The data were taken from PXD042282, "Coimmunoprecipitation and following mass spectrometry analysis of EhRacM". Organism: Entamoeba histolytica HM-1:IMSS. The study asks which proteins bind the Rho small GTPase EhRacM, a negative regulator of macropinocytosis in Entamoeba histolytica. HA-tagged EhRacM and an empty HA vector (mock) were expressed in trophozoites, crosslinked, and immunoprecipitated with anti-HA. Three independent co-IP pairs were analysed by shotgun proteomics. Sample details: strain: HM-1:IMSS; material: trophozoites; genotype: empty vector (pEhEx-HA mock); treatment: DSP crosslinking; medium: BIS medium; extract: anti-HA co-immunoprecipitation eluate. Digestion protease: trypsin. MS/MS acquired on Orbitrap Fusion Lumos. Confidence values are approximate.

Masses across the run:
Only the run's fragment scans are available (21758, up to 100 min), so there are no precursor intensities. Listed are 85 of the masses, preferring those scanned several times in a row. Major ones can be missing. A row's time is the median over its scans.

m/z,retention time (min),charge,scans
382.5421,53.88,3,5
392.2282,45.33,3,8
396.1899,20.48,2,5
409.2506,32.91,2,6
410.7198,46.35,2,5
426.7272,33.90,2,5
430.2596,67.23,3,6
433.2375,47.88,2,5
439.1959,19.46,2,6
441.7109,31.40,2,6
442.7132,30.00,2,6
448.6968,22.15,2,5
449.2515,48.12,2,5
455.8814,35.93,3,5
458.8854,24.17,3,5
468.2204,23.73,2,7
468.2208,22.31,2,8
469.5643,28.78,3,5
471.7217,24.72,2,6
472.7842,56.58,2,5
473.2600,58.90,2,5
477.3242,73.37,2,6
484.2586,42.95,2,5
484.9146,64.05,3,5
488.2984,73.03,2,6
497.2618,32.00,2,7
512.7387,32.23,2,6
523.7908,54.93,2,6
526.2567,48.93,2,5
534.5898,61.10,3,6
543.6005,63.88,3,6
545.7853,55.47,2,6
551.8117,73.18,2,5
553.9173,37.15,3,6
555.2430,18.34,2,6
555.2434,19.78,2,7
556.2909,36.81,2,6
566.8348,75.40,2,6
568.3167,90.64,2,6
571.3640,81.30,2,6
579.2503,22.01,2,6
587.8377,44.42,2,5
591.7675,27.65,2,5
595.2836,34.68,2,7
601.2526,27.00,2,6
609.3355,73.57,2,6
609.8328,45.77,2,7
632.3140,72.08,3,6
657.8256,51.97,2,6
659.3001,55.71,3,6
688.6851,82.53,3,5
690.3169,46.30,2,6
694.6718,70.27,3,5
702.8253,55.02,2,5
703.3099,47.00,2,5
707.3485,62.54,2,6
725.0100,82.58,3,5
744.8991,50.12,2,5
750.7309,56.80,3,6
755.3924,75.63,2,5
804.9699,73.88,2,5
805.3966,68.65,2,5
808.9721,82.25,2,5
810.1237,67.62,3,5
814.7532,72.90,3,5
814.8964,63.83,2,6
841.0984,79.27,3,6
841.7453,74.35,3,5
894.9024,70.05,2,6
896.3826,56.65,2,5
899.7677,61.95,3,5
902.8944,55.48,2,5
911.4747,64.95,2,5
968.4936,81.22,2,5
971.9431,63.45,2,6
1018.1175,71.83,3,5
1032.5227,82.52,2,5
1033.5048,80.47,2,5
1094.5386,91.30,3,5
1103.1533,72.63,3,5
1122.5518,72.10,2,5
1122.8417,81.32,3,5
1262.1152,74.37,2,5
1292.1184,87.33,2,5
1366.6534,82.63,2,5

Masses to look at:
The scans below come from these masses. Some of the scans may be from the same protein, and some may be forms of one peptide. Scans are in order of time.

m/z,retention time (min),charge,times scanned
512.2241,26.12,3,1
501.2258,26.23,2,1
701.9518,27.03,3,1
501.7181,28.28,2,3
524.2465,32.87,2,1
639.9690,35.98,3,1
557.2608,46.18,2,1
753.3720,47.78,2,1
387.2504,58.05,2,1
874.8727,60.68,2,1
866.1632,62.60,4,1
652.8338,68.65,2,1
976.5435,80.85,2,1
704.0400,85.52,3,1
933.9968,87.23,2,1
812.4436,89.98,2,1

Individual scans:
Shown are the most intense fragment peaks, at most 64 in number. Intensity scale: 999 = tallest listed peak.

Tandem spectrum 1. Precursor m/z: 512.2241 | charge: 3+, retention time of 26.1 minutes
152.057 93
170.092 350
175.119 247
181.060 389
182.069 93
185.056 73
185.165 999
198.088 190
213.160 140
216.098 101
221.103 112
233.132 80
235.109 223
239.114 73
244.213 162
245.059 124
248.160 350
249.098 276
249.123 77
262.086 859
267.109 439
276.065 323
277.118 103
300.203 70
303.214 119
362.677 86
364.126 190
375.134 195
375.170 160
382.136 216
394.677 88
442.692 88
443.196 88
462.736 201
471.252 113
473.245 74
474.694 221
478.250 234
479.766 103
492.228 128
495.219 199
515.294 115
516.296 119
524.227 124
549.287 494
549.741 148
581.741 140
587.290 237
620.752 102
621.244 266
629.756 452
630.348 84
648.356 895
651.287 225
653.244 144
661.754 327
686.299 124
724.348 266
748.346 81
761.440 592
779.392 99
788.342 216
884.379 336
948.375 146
Candidate: VIC[Carbamidomethyl]DVC[Carbamidomethyl]HNTNM[Oxidation]R
Conf.: almost certain
From: Ubiquitin carboxyl-terminal hydrolase (EHI_012290, C4LTM2)
Assignments:
- 175.12: y1
- 185.17: a2
- 213.16: b2
- 362.68: y6-CH4SO++
- 375.13: int. C[Carbamidomethyl]DV
- 394.68: y6++
- 442.69: b7++
- 443.20: b7++ iso1
- 473.25: y4-CH4SO
- 474.69: y7++
- 492.23: y8-CH4SO++
- 524.23: y8++
- 549.74: y9-CH4SO++
- 581.74: y9++
- 587.29: b5
- 629.76: y10-CH4SO++
- 651.29: y5
- 653.24: y10-NH3++
- 661.75: y10++
- 724.35: y6-CH4SO
- 788.34: y6
- 884.38: b7
- 948.38: y7
Another precursor seems to contribute: NM[Oxidation]IVATETK/2 at m/z 511.76, with y2 248.16, b2 262.09, b3 375.17, y4 478.25, y5 549.29, y6 648.36, y7 761.44

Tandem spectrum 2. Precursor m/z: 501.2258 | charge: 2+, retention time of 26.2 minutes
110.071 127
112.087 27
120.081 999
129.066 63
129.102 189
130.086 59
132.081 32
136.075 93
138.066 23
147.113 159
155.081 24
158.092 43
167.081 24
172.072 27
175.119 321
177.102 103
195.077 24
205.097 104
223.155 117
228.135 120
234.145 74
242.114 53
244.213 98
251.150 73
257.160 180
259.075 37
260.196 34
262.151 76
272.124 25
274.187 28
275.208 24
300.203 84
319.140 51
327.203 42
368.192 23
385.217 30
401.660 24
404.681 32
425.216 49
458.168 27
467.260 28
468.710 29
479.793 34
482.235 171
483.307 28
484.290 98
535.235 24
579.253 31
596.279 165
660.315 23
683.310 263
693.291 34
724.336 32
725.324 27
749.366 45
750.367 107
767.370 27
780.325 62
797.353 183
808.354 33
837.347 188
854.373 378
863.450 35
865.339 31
Candidate: FGNSNGYSR
Conf.: almost certain
From: Ubiquitin carboxyl-terminal hydrolase (EHI_012290, C4LTM2)
Assignments:
- 112.09: Imm-R-NH3
- 120.08: Imm-F
- 136.08: Imm-Y
- 158.09: y1-NH3
- 172.07: int. GN
- 175.12: y1
- 177.10: a2
- 205.10: b2
- 262.15: y2
- 319.14: b3
- 425.22: y3
- 482.24: y4
- 579.25: y5-NH3
- 596.28: y5
- 683.31: y6
- 780.33: y7-NH3
- 797.35: y7
- 837.35: y8-NH3
- 854.37: y8

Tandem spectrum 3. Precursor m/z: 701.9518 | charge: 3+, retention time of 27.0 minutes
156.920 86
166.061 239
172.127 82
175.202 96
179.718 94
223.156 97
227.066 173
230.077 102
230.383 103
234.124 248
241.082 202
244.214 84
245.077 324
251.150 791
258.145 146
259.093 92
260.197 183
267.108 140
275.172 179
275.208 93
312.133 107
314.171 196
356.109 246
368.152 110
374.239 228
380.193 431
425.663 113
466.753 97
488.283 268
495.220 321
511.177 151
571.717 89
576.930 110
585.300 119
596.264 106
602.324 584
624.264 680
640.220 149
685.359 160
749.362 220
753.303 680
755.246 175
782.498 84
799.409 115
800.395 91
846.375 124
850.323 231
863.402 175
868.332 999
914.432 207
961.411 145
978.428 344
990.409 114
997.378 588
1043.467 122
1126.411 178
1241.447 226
Candidate: IHEDEEDEEDNM[Oxidation]NNNIK
Conf.: almost certain
From: Ubiquitin carboxyl-terminal hydrolase (EHI_012290, C4LTM2)
Assignments:
- 223.16: a2
- 227.07: int. ED-H2O
- 230.08: int. DN
- 241.08: int. EE-H2O
- 245.08: int. ED
- 251.15: b2
- 259.09: int. EE
- 260.20: y2
- 267.11: int. HE
- 368.15: b6-H2O++
- 374.24: y3
- 380.19: b3
- 425.66: b7-H2O++
- 488.28: y4
- 495.22: b4
- 511.18: int. HEDE
- 585.30: y5-NH3
- 596.26: a5
- 602.32: y5
- 624.26: b5
- 685.36: y6-CH4SO
- 749.36: y6
- 753.30: b6
- 799.41: y7-CH4SO
- 846.38: y7-NH3
- 850.32: b7-H2O
- 863.40: y7
- 868.33: b7
- 914.43: y8-CH4SO
- 961.41: y8-NH3
- 978.43: y8
- 997.38: b8
- 1126.41: b9
- 1241.45: b10

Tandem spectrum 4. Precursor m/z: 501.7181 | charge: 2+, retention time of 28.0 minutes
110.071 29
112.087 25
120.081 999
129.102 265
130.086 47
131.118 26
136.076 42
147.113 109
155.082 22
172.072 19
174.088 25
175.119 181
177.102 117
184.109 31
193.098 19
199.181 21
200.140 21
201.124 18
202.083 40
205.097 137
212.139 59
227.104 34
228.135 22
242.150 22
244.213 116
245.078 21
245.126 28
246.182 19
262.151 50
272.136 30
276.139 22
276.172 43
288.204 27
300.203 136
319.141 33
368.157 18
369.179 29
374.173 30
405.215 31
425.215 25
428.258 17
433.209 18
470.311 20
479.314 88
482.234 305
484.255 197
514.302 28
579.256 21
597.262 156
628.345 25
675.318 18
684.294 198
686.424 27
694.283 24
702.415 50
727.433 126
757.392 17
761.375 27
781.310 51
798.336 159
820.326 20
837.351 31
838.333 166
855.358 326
Compared with scan 2, the neutral mass is about 0.98 Da heavier. Recurring here: that scan's b2, b3, y1, y2, y3 and y4. Shifted by that mass: that scan's y5 to 597.26, y6 to 684.29, y7 to 798.34, y8 to 855.36.
Candidate: FGNSN[Deamidated]GYSR
Conf.: almost certain
From: Ubiquitin carboxyl-terminal hydrolase (EHI_012290, C4LTM2)
Assignments:
- 112.09: Imm-R-NH3
- 120.08: Imm-F
- 136.08: Imm-Y
- 172.07: int. GN
- 174.09: int. NS-CO
- 175.12: y1
- 177.10: a2
- 202.08: int. NS
- 205.10: b2
- 245.13: y2-NH3
- 262.15: y2
- 319.14: b3
- 425.22: y3
- 482.23: y4
- 579.26: y5-H2O
- 597.26: y5
- 684.29: y6
- 781.31: y7-NH3
- 798.34: y7
- 837.35: y8-H2O
- 838.33: y8-NH3
- 855.36: y8

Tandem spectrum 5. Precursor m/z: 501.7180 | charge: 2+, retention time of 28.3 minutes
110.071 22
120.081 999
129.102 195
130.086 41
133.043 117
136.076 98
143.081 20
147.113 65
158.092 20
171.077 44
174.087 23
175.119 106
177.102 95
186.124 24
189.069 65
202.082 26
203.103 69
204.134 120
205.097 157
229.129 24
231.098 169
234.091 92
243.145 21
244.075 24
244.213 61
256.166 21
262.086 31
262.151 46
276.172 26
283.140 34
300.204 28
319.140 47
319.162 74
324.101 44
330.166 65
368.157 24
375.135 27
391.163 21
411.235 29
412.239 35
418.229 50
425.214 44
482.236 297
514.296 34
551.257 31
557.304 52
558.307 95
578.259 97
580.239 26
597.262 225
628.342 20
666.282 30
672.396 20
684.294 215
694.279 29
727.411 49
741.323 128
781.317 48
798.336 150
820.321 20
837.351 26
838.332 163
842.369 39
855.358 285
The same precursor as scan 4 and at about the same time. Shared peaks include scan 4's y1, y2, y3, y4, y5, y6, y7 and y8.
Candidate: FGNSN[Deamidated]GYSR
Conf.: almost certain
From: Ubiquitin carboxyl-terminal hydrolase (EHI_012290, C4LTM2)
Assignments:
- 120.08: Imm-F
- 136.08: Imm-Y
- 158.09: y1-NH3
- 174.09: int. NS-CO
- 175.12: y1
- 177.10: a2
- 202.08: int. NS
- 205.10: b2
- 262.15: y2
- 319.14: b3
- 391.16: y7-NH3++
- 425.21: y3
- 482.24: y4
- 580.24: y5-NH3
- 597.26: y5
- 666.28: y6-H2O
- 684.29: y6
- 781.32: y7-NH3
- 798.34: y7
- 837.35: y8-H2O
- 838.33: y8-NH3
- 855.36: y8

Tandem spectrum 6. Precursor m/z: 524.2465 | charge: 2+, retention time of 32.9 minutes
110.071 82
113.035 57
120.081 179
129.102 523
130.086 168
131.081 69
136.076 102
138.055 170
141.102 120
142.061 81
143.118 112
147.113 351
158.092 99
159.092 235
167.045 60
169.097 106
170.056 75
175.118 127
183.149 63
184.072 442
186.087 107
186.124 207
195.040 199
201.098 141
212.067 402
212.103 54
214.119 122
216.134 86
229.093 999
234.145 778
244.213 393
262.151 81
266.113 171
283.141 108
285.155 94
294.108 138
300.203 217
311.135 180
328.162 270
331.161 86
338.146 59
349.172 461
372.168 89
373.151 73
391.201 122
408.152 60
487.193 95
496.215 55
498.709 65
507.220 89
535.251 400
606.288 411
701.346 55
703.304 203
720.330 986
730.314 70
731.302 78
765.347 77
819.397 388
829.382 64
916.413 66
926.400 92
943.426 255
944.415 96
Candidate: NNVNAWDSK
Conf.: almost certain
From: Ubiquitin carboxyl-terminal hydrolase (EHI_012290, C4LTM2)
Assignments:
- 129.10: y1-H2O
- 130.09: y1-NH3
- 147.11: y1
- 158.09: int. NA-CO
- 159.09: Imm-W
- 186.09: int. NA
- 186.12: int. NV-CO
- 201.10: a2
- 212.07: b2-NH3
- 214.12: int. NV
- 216.13: y2-H2O
- 229.09: b2
- 234.15: y2
- 285.16: int. VNA
- 311.14: b3-NH3
- 328.16: b3
- 331.16: y3-H2O
- 349.17: y3
- 372.17: int. NAW
- 373.15: int. AWD
- 487.19: int. NAWD
- 496.22: b5-NH3
- 535.25: y4
- 606.29: y5
- 703.30: y6-NH3
- 720.33: y6
- 819.40: y7
- 916.41: y8-NH3

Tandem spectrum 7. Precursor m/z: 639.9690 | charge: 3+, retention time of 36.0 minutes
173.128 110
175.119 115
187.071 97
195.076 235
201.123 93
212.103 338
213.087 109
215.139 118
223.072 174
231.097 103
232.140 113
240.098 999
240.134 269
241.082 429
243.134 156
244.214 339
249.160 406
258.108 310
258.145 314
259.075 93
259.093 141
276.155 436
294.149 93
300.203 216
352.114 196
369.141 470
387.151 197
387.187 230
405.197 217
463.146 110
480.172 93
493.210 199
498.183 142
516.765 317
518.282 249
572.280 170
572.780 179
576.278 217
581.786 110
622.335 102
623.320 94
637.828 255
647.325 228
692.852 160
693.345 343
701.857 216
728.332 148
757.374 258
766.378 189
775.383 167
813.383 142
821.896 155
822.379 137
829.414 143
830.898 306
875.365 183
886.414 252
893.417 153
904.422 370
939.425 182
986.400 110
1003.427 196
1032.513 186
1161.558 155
Candidate: EQEEQLEKEQEIEEK
Conf.: almost certain
From: Ubiquitin carboxyl-terminal hydrolase (EHI_012290, C4LTM2)
Assignments:
- 215.14: int. LE-CO
- 231.10: int. EE-CO
- 240.10: b2-H2O
- 241.08: b2-NH3
- 243.13: int. LE
- 258.11: b2
- 258.15: y2-H2O
- 259.09: int. EE
- 276.16: y2
- 369.14: b3-H2O
- 387.15: b3
- 387.19: y3-H2O
- 405.20: y3
- 498.18: b4-H2O
- 516.77: y8++
- 518.28: y4
- 572.28: y9-H2O++
- 572.78: y9-H2O++ iso1
- 637.83: y10++
- 647.33: y5
- 692.85: y11-H2O++
- 693.35: y11-NH3++
- 701.86: y11++
- 757.37: y6-H2O
- 766.38: y12++
- 775.38: y6
- 821.90: y13-H2O++
- 822.38: y13-NH3++
- 830.90: y13++
- 904.42: y7
- 1032.51: y8
- 1161.56: y9

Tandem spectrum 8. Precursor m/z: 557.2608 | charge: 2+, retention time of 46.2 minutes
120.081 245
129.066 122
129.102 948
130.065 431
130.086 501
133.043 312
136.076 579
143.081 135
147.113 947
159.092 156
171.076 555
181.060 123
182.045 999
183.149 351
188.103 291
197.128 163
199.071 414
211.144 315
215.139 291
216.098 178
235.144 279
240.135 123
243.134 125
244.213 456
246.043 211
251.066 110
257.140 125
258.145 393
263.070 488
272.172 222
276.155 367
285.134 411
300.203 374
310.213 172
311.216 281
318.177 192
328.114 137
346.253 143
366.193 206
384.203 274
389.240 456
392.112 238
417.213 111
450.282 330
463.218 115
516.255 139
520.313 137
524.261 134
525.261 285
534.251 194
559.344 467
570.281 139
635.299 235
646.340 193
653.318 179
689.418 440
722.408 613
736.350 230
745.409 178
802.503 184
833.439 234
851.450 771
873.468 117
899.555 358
Candidate: DM[Oxidation]EYGIIEK
Conf.: almost certain
From: Ubiquitin carboxyl-terminal hydrolase (EHI_012290, C4LTM2)
Assignments:
- 129.10: y1-H2O
- 130.09: y1-NH3
- 136.08: Imm-Y
- 147.11: y1
- 199.07: b2-CH4SO
- 258.15: y2-H2O
- 263.07: b2
- 276.16: y2
- 328.11: b3-CH4SO
- 389.24: y3
- 392.11: b3
- 463.22: int. EYGI
- 525.26: precursor-CH4SO++
- 559.34: y5
- 722.41: y6
- 833.44: y7-H2O
- 851.45: y7

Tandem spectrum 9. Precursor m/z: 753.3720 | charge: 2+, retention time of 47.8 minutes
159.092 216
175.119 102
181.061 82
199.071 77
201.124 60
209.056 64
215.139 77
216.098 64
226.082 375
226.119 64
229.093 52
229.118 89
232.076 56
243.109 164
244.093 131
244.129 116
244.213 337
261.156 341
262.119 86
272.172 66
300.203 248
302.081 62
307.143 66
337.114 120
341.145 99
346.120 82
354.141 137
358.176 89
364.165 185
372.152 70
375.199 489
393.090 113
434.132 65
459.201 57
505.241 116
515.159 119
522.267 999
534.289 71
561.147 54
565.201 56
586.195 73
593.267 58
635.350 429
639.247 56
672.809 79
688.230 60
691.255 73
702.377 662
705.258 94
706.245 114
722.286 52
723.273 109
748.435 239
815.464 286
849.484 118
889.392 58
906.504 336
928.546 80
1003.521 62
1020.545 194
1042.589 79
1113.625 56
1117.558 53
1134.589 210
Candidate: ENQNNGTLIFNNK
Conf.: almost certain
From: Ubiquitin carboxyl-terminal hydrolase (EHI_012290, C4LTM2)
Assignments:
- 215.14: int. TL
- 216.10: a2
- 226.08: b2-H2O
- 229.09: int. NN
- 243.11: int. NQ
- 244.09: b2
- 244.13: y2-NH3
- 261.16: y2
- 262.12: int. FN
- 354.14: b3-H2O
- 358.18: y3-NH3
- 372.15: b3
- 375.20: y3
- 505.24: y4-NH3
- 522.27: y4
- 635.35: y5
- 639.25: b6-H2O
- 748.44: y6
- 849.48: y7
- 906.50: y8
- 1003.52: y9-NH3
- 1020.55: y9
- 1117.56: y10-NH3
- 1134.59: y10

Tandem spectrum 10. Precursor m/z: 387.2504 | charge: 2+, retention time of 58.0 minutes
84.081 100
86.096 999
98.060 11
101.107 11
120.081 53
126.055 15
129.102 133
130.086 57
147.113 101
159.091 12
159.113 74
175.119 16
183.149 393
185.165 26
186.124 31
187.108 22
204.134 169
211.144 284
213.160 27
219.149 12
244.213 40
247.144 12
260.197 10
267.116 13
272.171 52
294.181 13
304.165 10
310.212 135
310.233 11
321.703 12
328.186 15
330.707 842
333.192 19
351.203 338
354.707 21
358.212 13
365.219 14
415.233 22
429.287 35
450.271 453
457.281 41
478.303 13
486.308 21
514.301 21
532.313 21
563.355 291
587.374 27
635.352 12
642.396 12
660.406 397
Candidate: IPIVFGK
Conf.: almost certain
From: Ubiquitin carboxyl-terminal hydrolase (EHI_012290, C4LTM2)
Assignments:
- 84.08: Imm-K-NH3
- 86.10: Imm-L/I
- 101.11: Imm-K
- 120.08: Imm-F
- 129.10: y1-H2O
- 130.09: y1-NH3
- 147.11: y1
- 183.15: a2
- 185.17: int. IV-CO
- 186.12: y2-H2O
- 187.11: y2-NH3
- 204.13: y2
- 211.14: b2
- 213.16: int. IV
- 219.15: int. VF-CO
- 247.14: int. VF
- 304.17: int. VFG
- 310.21: int. PIV
- 330.71: y6++
- 333.19: y3-H2O
- 351.20: y3
- 450.27: y4
- 457.28: int. PIVF
- 514.30: int. PIVFG
- 563.36: y5
- 660.41: y6

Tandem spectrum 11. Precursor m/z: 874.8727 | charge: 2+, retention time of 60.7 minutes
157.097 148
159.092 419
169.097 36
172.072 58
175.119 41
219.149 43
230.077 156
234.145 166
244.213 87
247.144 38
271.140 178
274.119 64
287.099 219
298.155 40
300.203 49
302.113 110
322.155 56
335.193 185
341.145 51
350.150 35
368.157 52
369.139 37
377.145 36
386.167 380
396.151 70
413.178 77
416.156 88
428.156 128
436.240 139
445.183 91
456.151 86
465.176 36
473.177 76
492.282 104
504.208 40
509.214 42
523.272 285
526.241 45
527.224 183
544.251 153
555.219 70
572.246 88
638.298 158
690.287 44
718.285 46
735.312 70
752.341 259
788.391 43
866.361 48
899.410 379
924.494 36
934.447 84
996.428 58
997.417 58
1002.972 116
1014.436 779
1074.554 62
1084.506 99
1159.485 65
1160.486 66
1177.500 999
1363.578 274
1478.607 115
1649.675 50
Candidate: VGNDWYDFNDSTTSK
Conf.: almost certain
From: Ubiquitin carboxyl-terminal hydrolase (EHI_012290, C4LTM2)
Assignments:
- 157.10: b2
- 159.09: Imm-W
- 172.07: int. GN
- 230.08: int. ND
- 234.15: y2
- 271.14: b3
- 274.12: int. DW-CO
- 287.10: int. GND
- 302.11: int. DW
- 322.16: int. WY-CO
- 335.19: y3
- 350.15: int. WY
- 368.16: b4-H2O
- 369.14: b4-NH3
- 377.15: int. DFN
- 386.17: b4
- 416.16: int. NDW
- 436.24: y4
- 465.18: int. DWY
- 473.18: int. GNDW
- 523.27: y5
- 544.25: a5
- 555.22: b5-NH3
- 572.25: b5
- 638.30: y6
- 718.29: b6-NH3
- 735.31: b6
- 752.34: y7
- 866.36: precursor-NH3++
- 899.41: y8
- 996.43: y9-H2O
- 1014.44: y9
- 1159.49: y10-H2O
- 1160.49: y10-H2O iso1
- 1177.50: y10
- 1363.58: y11
- 1478.61: y12
- 1649.68: y14

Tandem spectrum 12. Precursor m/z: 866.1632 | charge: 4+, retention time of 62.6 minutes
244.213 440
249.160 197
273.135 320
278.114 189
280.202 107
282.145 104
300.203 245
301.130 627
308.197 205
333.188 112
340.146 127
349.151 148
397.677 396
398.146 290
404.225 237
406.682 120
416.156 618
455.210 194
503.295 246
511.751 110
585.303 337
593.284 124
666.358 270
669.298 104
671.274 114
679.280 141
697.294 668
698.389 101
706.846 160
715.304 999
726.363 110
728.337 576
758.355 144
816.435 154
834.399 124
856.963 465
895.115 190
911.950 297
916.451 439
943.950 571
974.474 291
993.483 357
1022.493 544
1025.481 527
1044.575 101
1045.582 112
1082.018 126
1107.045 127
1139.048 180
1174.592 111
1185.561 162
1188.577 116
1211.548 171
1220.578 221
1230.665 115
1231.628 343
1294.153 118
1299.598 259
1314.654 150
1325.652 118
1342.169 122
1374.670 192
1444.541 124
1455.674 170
Candidate: HYDPTTPPIYNLYGVTNHM[Oxidation]GSLGGGHYVASAR
Conf.: almost certain
From: Ubiquitin carboxyl-terminal hydrolase (EHI_012290, C4LTM2)
Assignments:
- 273.14: a2
- 278.11: int. YN
- 301.13: b2
- 308.20: int. PPI
- 333.19: y3
- 349.15: b6-H2O++
- 397.68: b7-H2O++
- 398.15: b3-H2O
- 404.23: y4
- 406.68: b7++
- 416.16: b3
- 455.21: b8++
- 503.30: y5
- 511.75: b9++
- 585.30: int. PPIYN
- 593.28: b10++
- 666.36: y6
- 697.29: b6-H2O
- 698.39: int. PPIYNL
- 706.85: b12++
- 715.30: b6
- 726.36: y15-CH4SO++
- 758.36: y15++
- 911.95: y19-CH4SO++
- 916.45: y26+++
- 943.95: y19++
- 974.47: y10
- 993.48: y20-CH4SO++
- 1022.49: b9
- 1025.48: y20++
- 1082.02: y21++
- 1107.05: y22-CH4SO++
- 1139.05: y22++
- 1174.59: y12
- 1185.56: b10
- 1188.58: y23-CH4SO++
- 1220.58: y23++
- 1231.63: y13
- 1299.60: b11
- 1314.65: y14-CH4SO
- 1325.65: y25++

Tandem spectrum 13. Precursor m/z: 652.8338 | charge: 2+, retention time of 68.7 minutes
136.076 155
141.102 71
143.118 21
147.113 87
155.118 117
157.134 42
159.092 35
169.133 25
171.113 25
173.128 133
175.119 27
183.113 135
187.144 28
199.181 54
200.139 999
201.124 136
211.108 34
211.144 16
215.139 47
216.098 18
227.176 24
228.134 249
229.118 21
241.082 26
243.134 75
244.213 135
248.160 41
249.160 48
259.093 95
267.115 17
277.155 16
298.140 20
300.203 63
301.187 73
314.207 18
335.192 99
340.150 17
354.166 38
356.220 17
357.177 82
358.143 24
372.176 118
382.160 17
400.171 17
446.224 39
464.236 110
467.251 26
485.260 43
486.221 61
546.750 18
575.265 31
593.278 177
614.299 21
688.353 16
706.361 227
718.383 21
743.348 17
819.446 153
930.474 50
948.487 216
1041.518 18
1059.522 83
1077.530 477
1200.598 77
Candidate: NIEEIIEESTK
Conf.: almost certain
From: Ubiquitin carboxyl-terminal hydrolase (EHI_012290, C4LTM2)
Assignments:
- 147.11: y1
- 199.18: int. II-CO
- 200.14: a2
- 211.11: b2-NH3
- 215.14: int. IE-CO
- 227.18: int. II
- 228.13: b2
- 241.08: int. EE-H2O
- 243.13: int. IE
- 248.16: y2
- 259.09: int. EE
- 335.19: y3
- 340.15: b3-NH3
- 354.17: int. IEE-H2O
- 356.22: int. EII
- 357.18: b3
- 372.18: int. IEE
- 446.22: y4-H2O
- 464.24: y4
- 485.26: int. IEEI
- 486.22: b4
- 575.27: y5-H2O
- 593.28: y5
- 688.35: y6-H2O
- 706.36: y6
- 819.45: y7
- 930.47: y8-H2O
- 948.49: y8
- 1059.52: y9-H2O
- 1077.53: y9

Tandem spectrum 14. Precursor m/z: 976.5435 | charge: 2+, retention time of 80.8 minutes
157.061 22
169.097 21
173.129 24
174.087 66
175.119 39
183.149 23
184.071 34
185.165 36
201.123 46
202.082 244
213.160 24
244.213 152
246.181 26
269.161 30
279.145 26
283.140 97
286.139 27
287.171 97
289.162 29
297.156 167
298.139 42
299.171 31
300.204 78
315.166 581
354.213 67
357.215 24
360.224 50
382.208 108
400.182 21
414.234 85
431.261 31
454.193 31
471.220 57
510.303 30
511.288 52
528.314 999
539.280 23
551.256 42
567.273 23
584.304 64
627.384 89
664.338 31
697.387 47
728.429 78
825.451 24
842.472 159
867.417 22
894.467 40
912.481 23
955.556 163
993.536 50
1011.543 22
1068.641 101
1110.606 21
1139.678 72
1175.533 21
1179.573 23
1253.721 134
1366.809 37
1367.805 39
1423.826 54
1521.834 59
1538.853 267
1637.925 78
Candidate: unassigned

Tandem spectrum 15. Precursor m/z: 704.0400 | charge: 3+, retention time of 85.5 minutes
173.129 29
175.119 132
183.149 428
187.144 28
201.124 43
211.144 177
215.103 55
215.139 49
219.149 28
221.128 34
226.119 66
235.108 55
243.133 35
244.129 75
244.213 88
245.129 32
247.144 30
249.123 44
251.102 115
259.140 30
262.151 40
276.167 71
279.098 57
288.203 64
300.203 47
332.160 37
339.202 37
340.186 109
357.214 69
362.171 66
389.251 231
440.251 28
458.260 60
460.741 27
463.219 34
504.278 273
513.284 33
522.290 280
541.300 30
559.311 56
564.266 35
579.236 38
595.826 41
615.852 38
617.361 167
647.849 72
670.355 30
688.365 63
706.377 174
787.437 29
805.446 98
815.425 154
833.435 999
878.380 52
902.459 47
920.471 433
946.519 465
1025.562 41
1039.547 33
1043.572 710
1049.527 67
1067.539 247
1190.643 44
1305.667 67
Candidate: DKITTFVDFPIESLDLTR
Conf.: almost certain
From: Ubiquitin carboxyl-terminal hydrolase (EHI_012290, C4LTM2)
Assignments:
- 173.13: int. SL-CO
- 175.12: y1
- 183.15: int. PI-CO
- 187.14: int. IT-CO
- 201.12: int. SL
- 211.14: int. PI
- 215.10: int. VD
- 215.14: int. IT
- 219.15: int. FV-CO
- 221.13: int. TF-CO
- 226.12: b2-H2O
- 243.13: int. IE
- 244.13: b2
- 245.13: int. FP
- 247.14: int. FV
- 249.12: int. TF
- 259.14: y2-NH3
- 276.17: y2
- 339.20: b3-H2O
- 340.19: b3-NH3
- 357.21: b3
- 362.17: int. FVD
- 389.25: y3
- 440.25: b4-H2O
- 458.26: b4
- 460.74: b8++
- 463.22: int. TFVD
- 504.28: y4
- 513.28: y9-H2O++
- 522.29: y9++
- 541.30: b5-H2O
- 559.31: b5
- 595.83: y10++
- 617.36: y5
- 688.37: b6-H2O
- 706.38: b6
- 787.44: b7-H2O
- 805.45: b7
- 815.43: y7-H2O
- 833.44: y7
- 902.46: b8-H2O
- 920.47: b8
- 946.52: y8
- 1025.56: y9-H2O
- 1039.55: a9
- 1043.57: y9
- 1049.53: b9-H2O
- 1067.54: b9
- 1190.64: y10
- 1305.67: y11

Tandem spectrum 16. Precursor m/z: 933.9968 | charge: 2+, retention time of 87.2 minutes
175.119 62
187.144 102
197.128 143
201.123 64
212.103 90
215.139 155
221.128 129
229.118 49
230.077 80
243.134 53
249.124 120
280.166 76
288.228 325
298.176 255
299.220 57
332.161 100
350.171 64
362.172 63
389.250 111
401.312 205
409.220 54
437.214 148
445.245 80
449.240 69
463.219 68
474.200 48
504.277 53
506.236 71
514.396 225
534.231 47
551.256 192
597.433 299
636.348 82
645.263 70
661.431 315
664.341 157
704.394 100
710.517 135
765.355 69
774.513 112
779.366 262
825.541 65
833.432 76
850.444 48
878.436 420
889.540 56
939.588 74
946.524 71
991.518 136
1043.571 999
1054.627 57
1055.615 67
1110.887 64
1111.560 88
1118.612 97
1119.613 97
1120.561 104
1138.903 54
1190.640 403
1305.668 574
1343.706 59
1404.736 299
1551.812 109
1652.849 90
Compared with scan 15, the neutral mass is about 243.12 Da lighter. Recurring here: that scan's y1, y3, y4, y7, y8, y9, y10 and y11. Moved by the same mass: that scan's b4 to 215.14 (b2 here).
Candidate: ITTFVDFPIESLDLTR
Conf.: almost certain
From: Ubiquitin carboxyl-terminal hydrolase (EHI_012290, C4LTM2)
Assignments:
- 175.12: y1
- 187.14: a2
- 197.13: b2-H2O
- 201.12: int. SL
- 215.14: b2
- 221.13: int. TF-CO
- 229.12: int. LD
- 243.13: int. IE
- 249.12: int. TF
- 298.18: b3-H2O
- 332.16: int. TTF-H2O
- 350.17: int. TTF
- 362.17: int. FVD
- 389.25: y3
- 445.25: b4-H2O
- 449.24: int. TTFV
- 463.22: int. TFVD
- 504.28: y4
- 704.39: y6
- 833.43: y7
- 946.52: y8
- 1043.57: y9
- 1190.64: y10
- 1305.67: y11
- 1404.74: y12
- 1551.81: y13
- 1652.85: y14

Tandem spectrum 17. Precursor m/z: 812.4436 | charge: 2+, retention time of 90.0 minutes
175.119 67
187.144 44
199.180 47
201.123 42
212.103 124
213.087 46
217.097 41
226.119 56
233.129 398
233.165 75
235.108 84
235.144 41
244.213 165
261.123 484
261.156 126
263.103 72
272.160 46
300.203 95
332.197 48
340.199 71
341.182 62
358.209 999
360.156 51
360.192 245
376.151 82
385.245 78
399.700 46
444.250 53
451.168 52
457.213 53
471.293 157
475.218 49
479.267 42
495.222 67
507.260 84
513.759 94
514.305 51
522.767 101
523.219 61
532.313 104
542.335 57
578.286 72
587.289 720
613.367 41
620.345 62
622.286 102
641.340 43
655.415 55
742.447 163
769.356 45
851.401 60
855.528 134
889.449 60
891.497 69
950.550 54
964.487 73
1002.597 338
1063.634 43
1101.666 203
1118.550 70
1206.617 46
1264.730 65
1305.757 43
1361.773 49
Candidate: FDPYVFLSLAIPNK
Conf.: almost certain
From: Ubiquitin carboxyl-terminal hydrolase (EHI_012290, C4LTM2)
Assignments:
- 235.11: a2
- 261.16: y2
- 263.10: b2
- 272.16: int. SLA
- 340.20: y3-H2O
- 341.18: y3-NH3
- 358.21: y3
- 360.16: b3
- 360.19: int. PYV
- 376.15: int. DPY
- 385.25: int. LSLA
- 471.29: y4
- 475.22: int. DPYV
- 495.22: a4
- 507.26: int. PYVF
- 523.22: b4
- 542.34: y5
- 620.35: int. PYVFL
- 622.29: b5
- 655.42: y6
- 742.45: y7
- 769.36: b6
- 855.53: y8
- 1002.60: y9
- 1101.67: y10
- 1264.73: y11
- 1361.77: y12

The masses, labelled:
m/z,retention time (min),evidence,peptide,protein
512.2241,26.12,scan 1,VIC[Carbamidomethyl]DVC[Carbamidomethyl]HNTNM[Oxidation]R,Ubiquitin carboxyl-terminal hydrolase (C4LTM2)
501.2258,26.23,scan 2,FGNSNGYSR,Ubiquitin carboxyl-terminal hydrolase (C4LTM2)
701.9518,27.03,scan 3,IHEDEEDEEDNM[Oxidation]NNNIK,Ubiquitin carboxyl-terminal hydrolase (C4LTM2)
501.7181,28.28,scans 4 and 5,FGNSN[Deamidated]GYSR,Ubiquitin carboxyl-terminal hydrolase (C4LTM2)
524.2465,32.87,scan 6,NNVNAWDSK,Ubiquitin carboxyl-terminal hydrolase (C4LTM2)
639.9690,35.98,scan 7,EQEEQLEKEQEIEEK,Ubiquitin carboxyl-terminal hydrolase (C4LTM2)
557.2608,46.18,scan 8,DM[Oxidation]EYGIIEK,Ubiquitin carboxyl-terminal hydrolase (C4LTM2)
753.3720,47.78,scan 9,ENQNNGTLIFNNK,Ubiquitin carboxyl-terminal hydrolase (C4LTM2)
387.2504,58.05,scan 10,IPIVFGK,Ubiquitin carboxyl-terminal hydrolase (C4LTM2)
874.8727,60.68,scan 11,VGNDWYDFNDSTTSK,Ubiquitin carboxyl-terminal hydrolase (C4LTM2)
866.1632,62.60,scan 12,HYDPTTPPIYNLYGVTNHM[Oxidation]GSLGGGHYVASAR,Ubiquitin carboxyl-terminal hydrolase (C4LTM2)
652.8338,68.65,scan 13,NIEEIIEESTK,Ubiquitin carboxyl-terminal hydrolase (C4LTM2)
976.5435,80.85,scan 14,unlabelled,-
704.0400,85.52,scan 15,DKITTFVDFPIESLDLTR,Ubiquitin carboxyl-terminal hydrolase (C4LTM2)
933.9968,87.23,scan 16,ITTFVDFPIESLDLTR,Ubiquitin carboxyl-terminal hydrolase (C4LTM2)
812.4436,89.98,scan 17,FDPYVFLSLAIPNK,Ubiquitin carboxyl-terminal hydrolase (C4LTM2)

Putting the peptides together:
- Scans 1, 2, 3, 4, 5, 6, 7, 8, 9, 10, 11, 12, 13, 15, 16 and 17: 14 peptides of Ubiquitin carboxyl-terminal hydrolase (EHI_012290, C4LTM2). These scans cover residues 431-456, 483-493, 527-535, 559-565, 586-594, 602-631, 636-650, 746-772 and 776-822 of its 880 residues.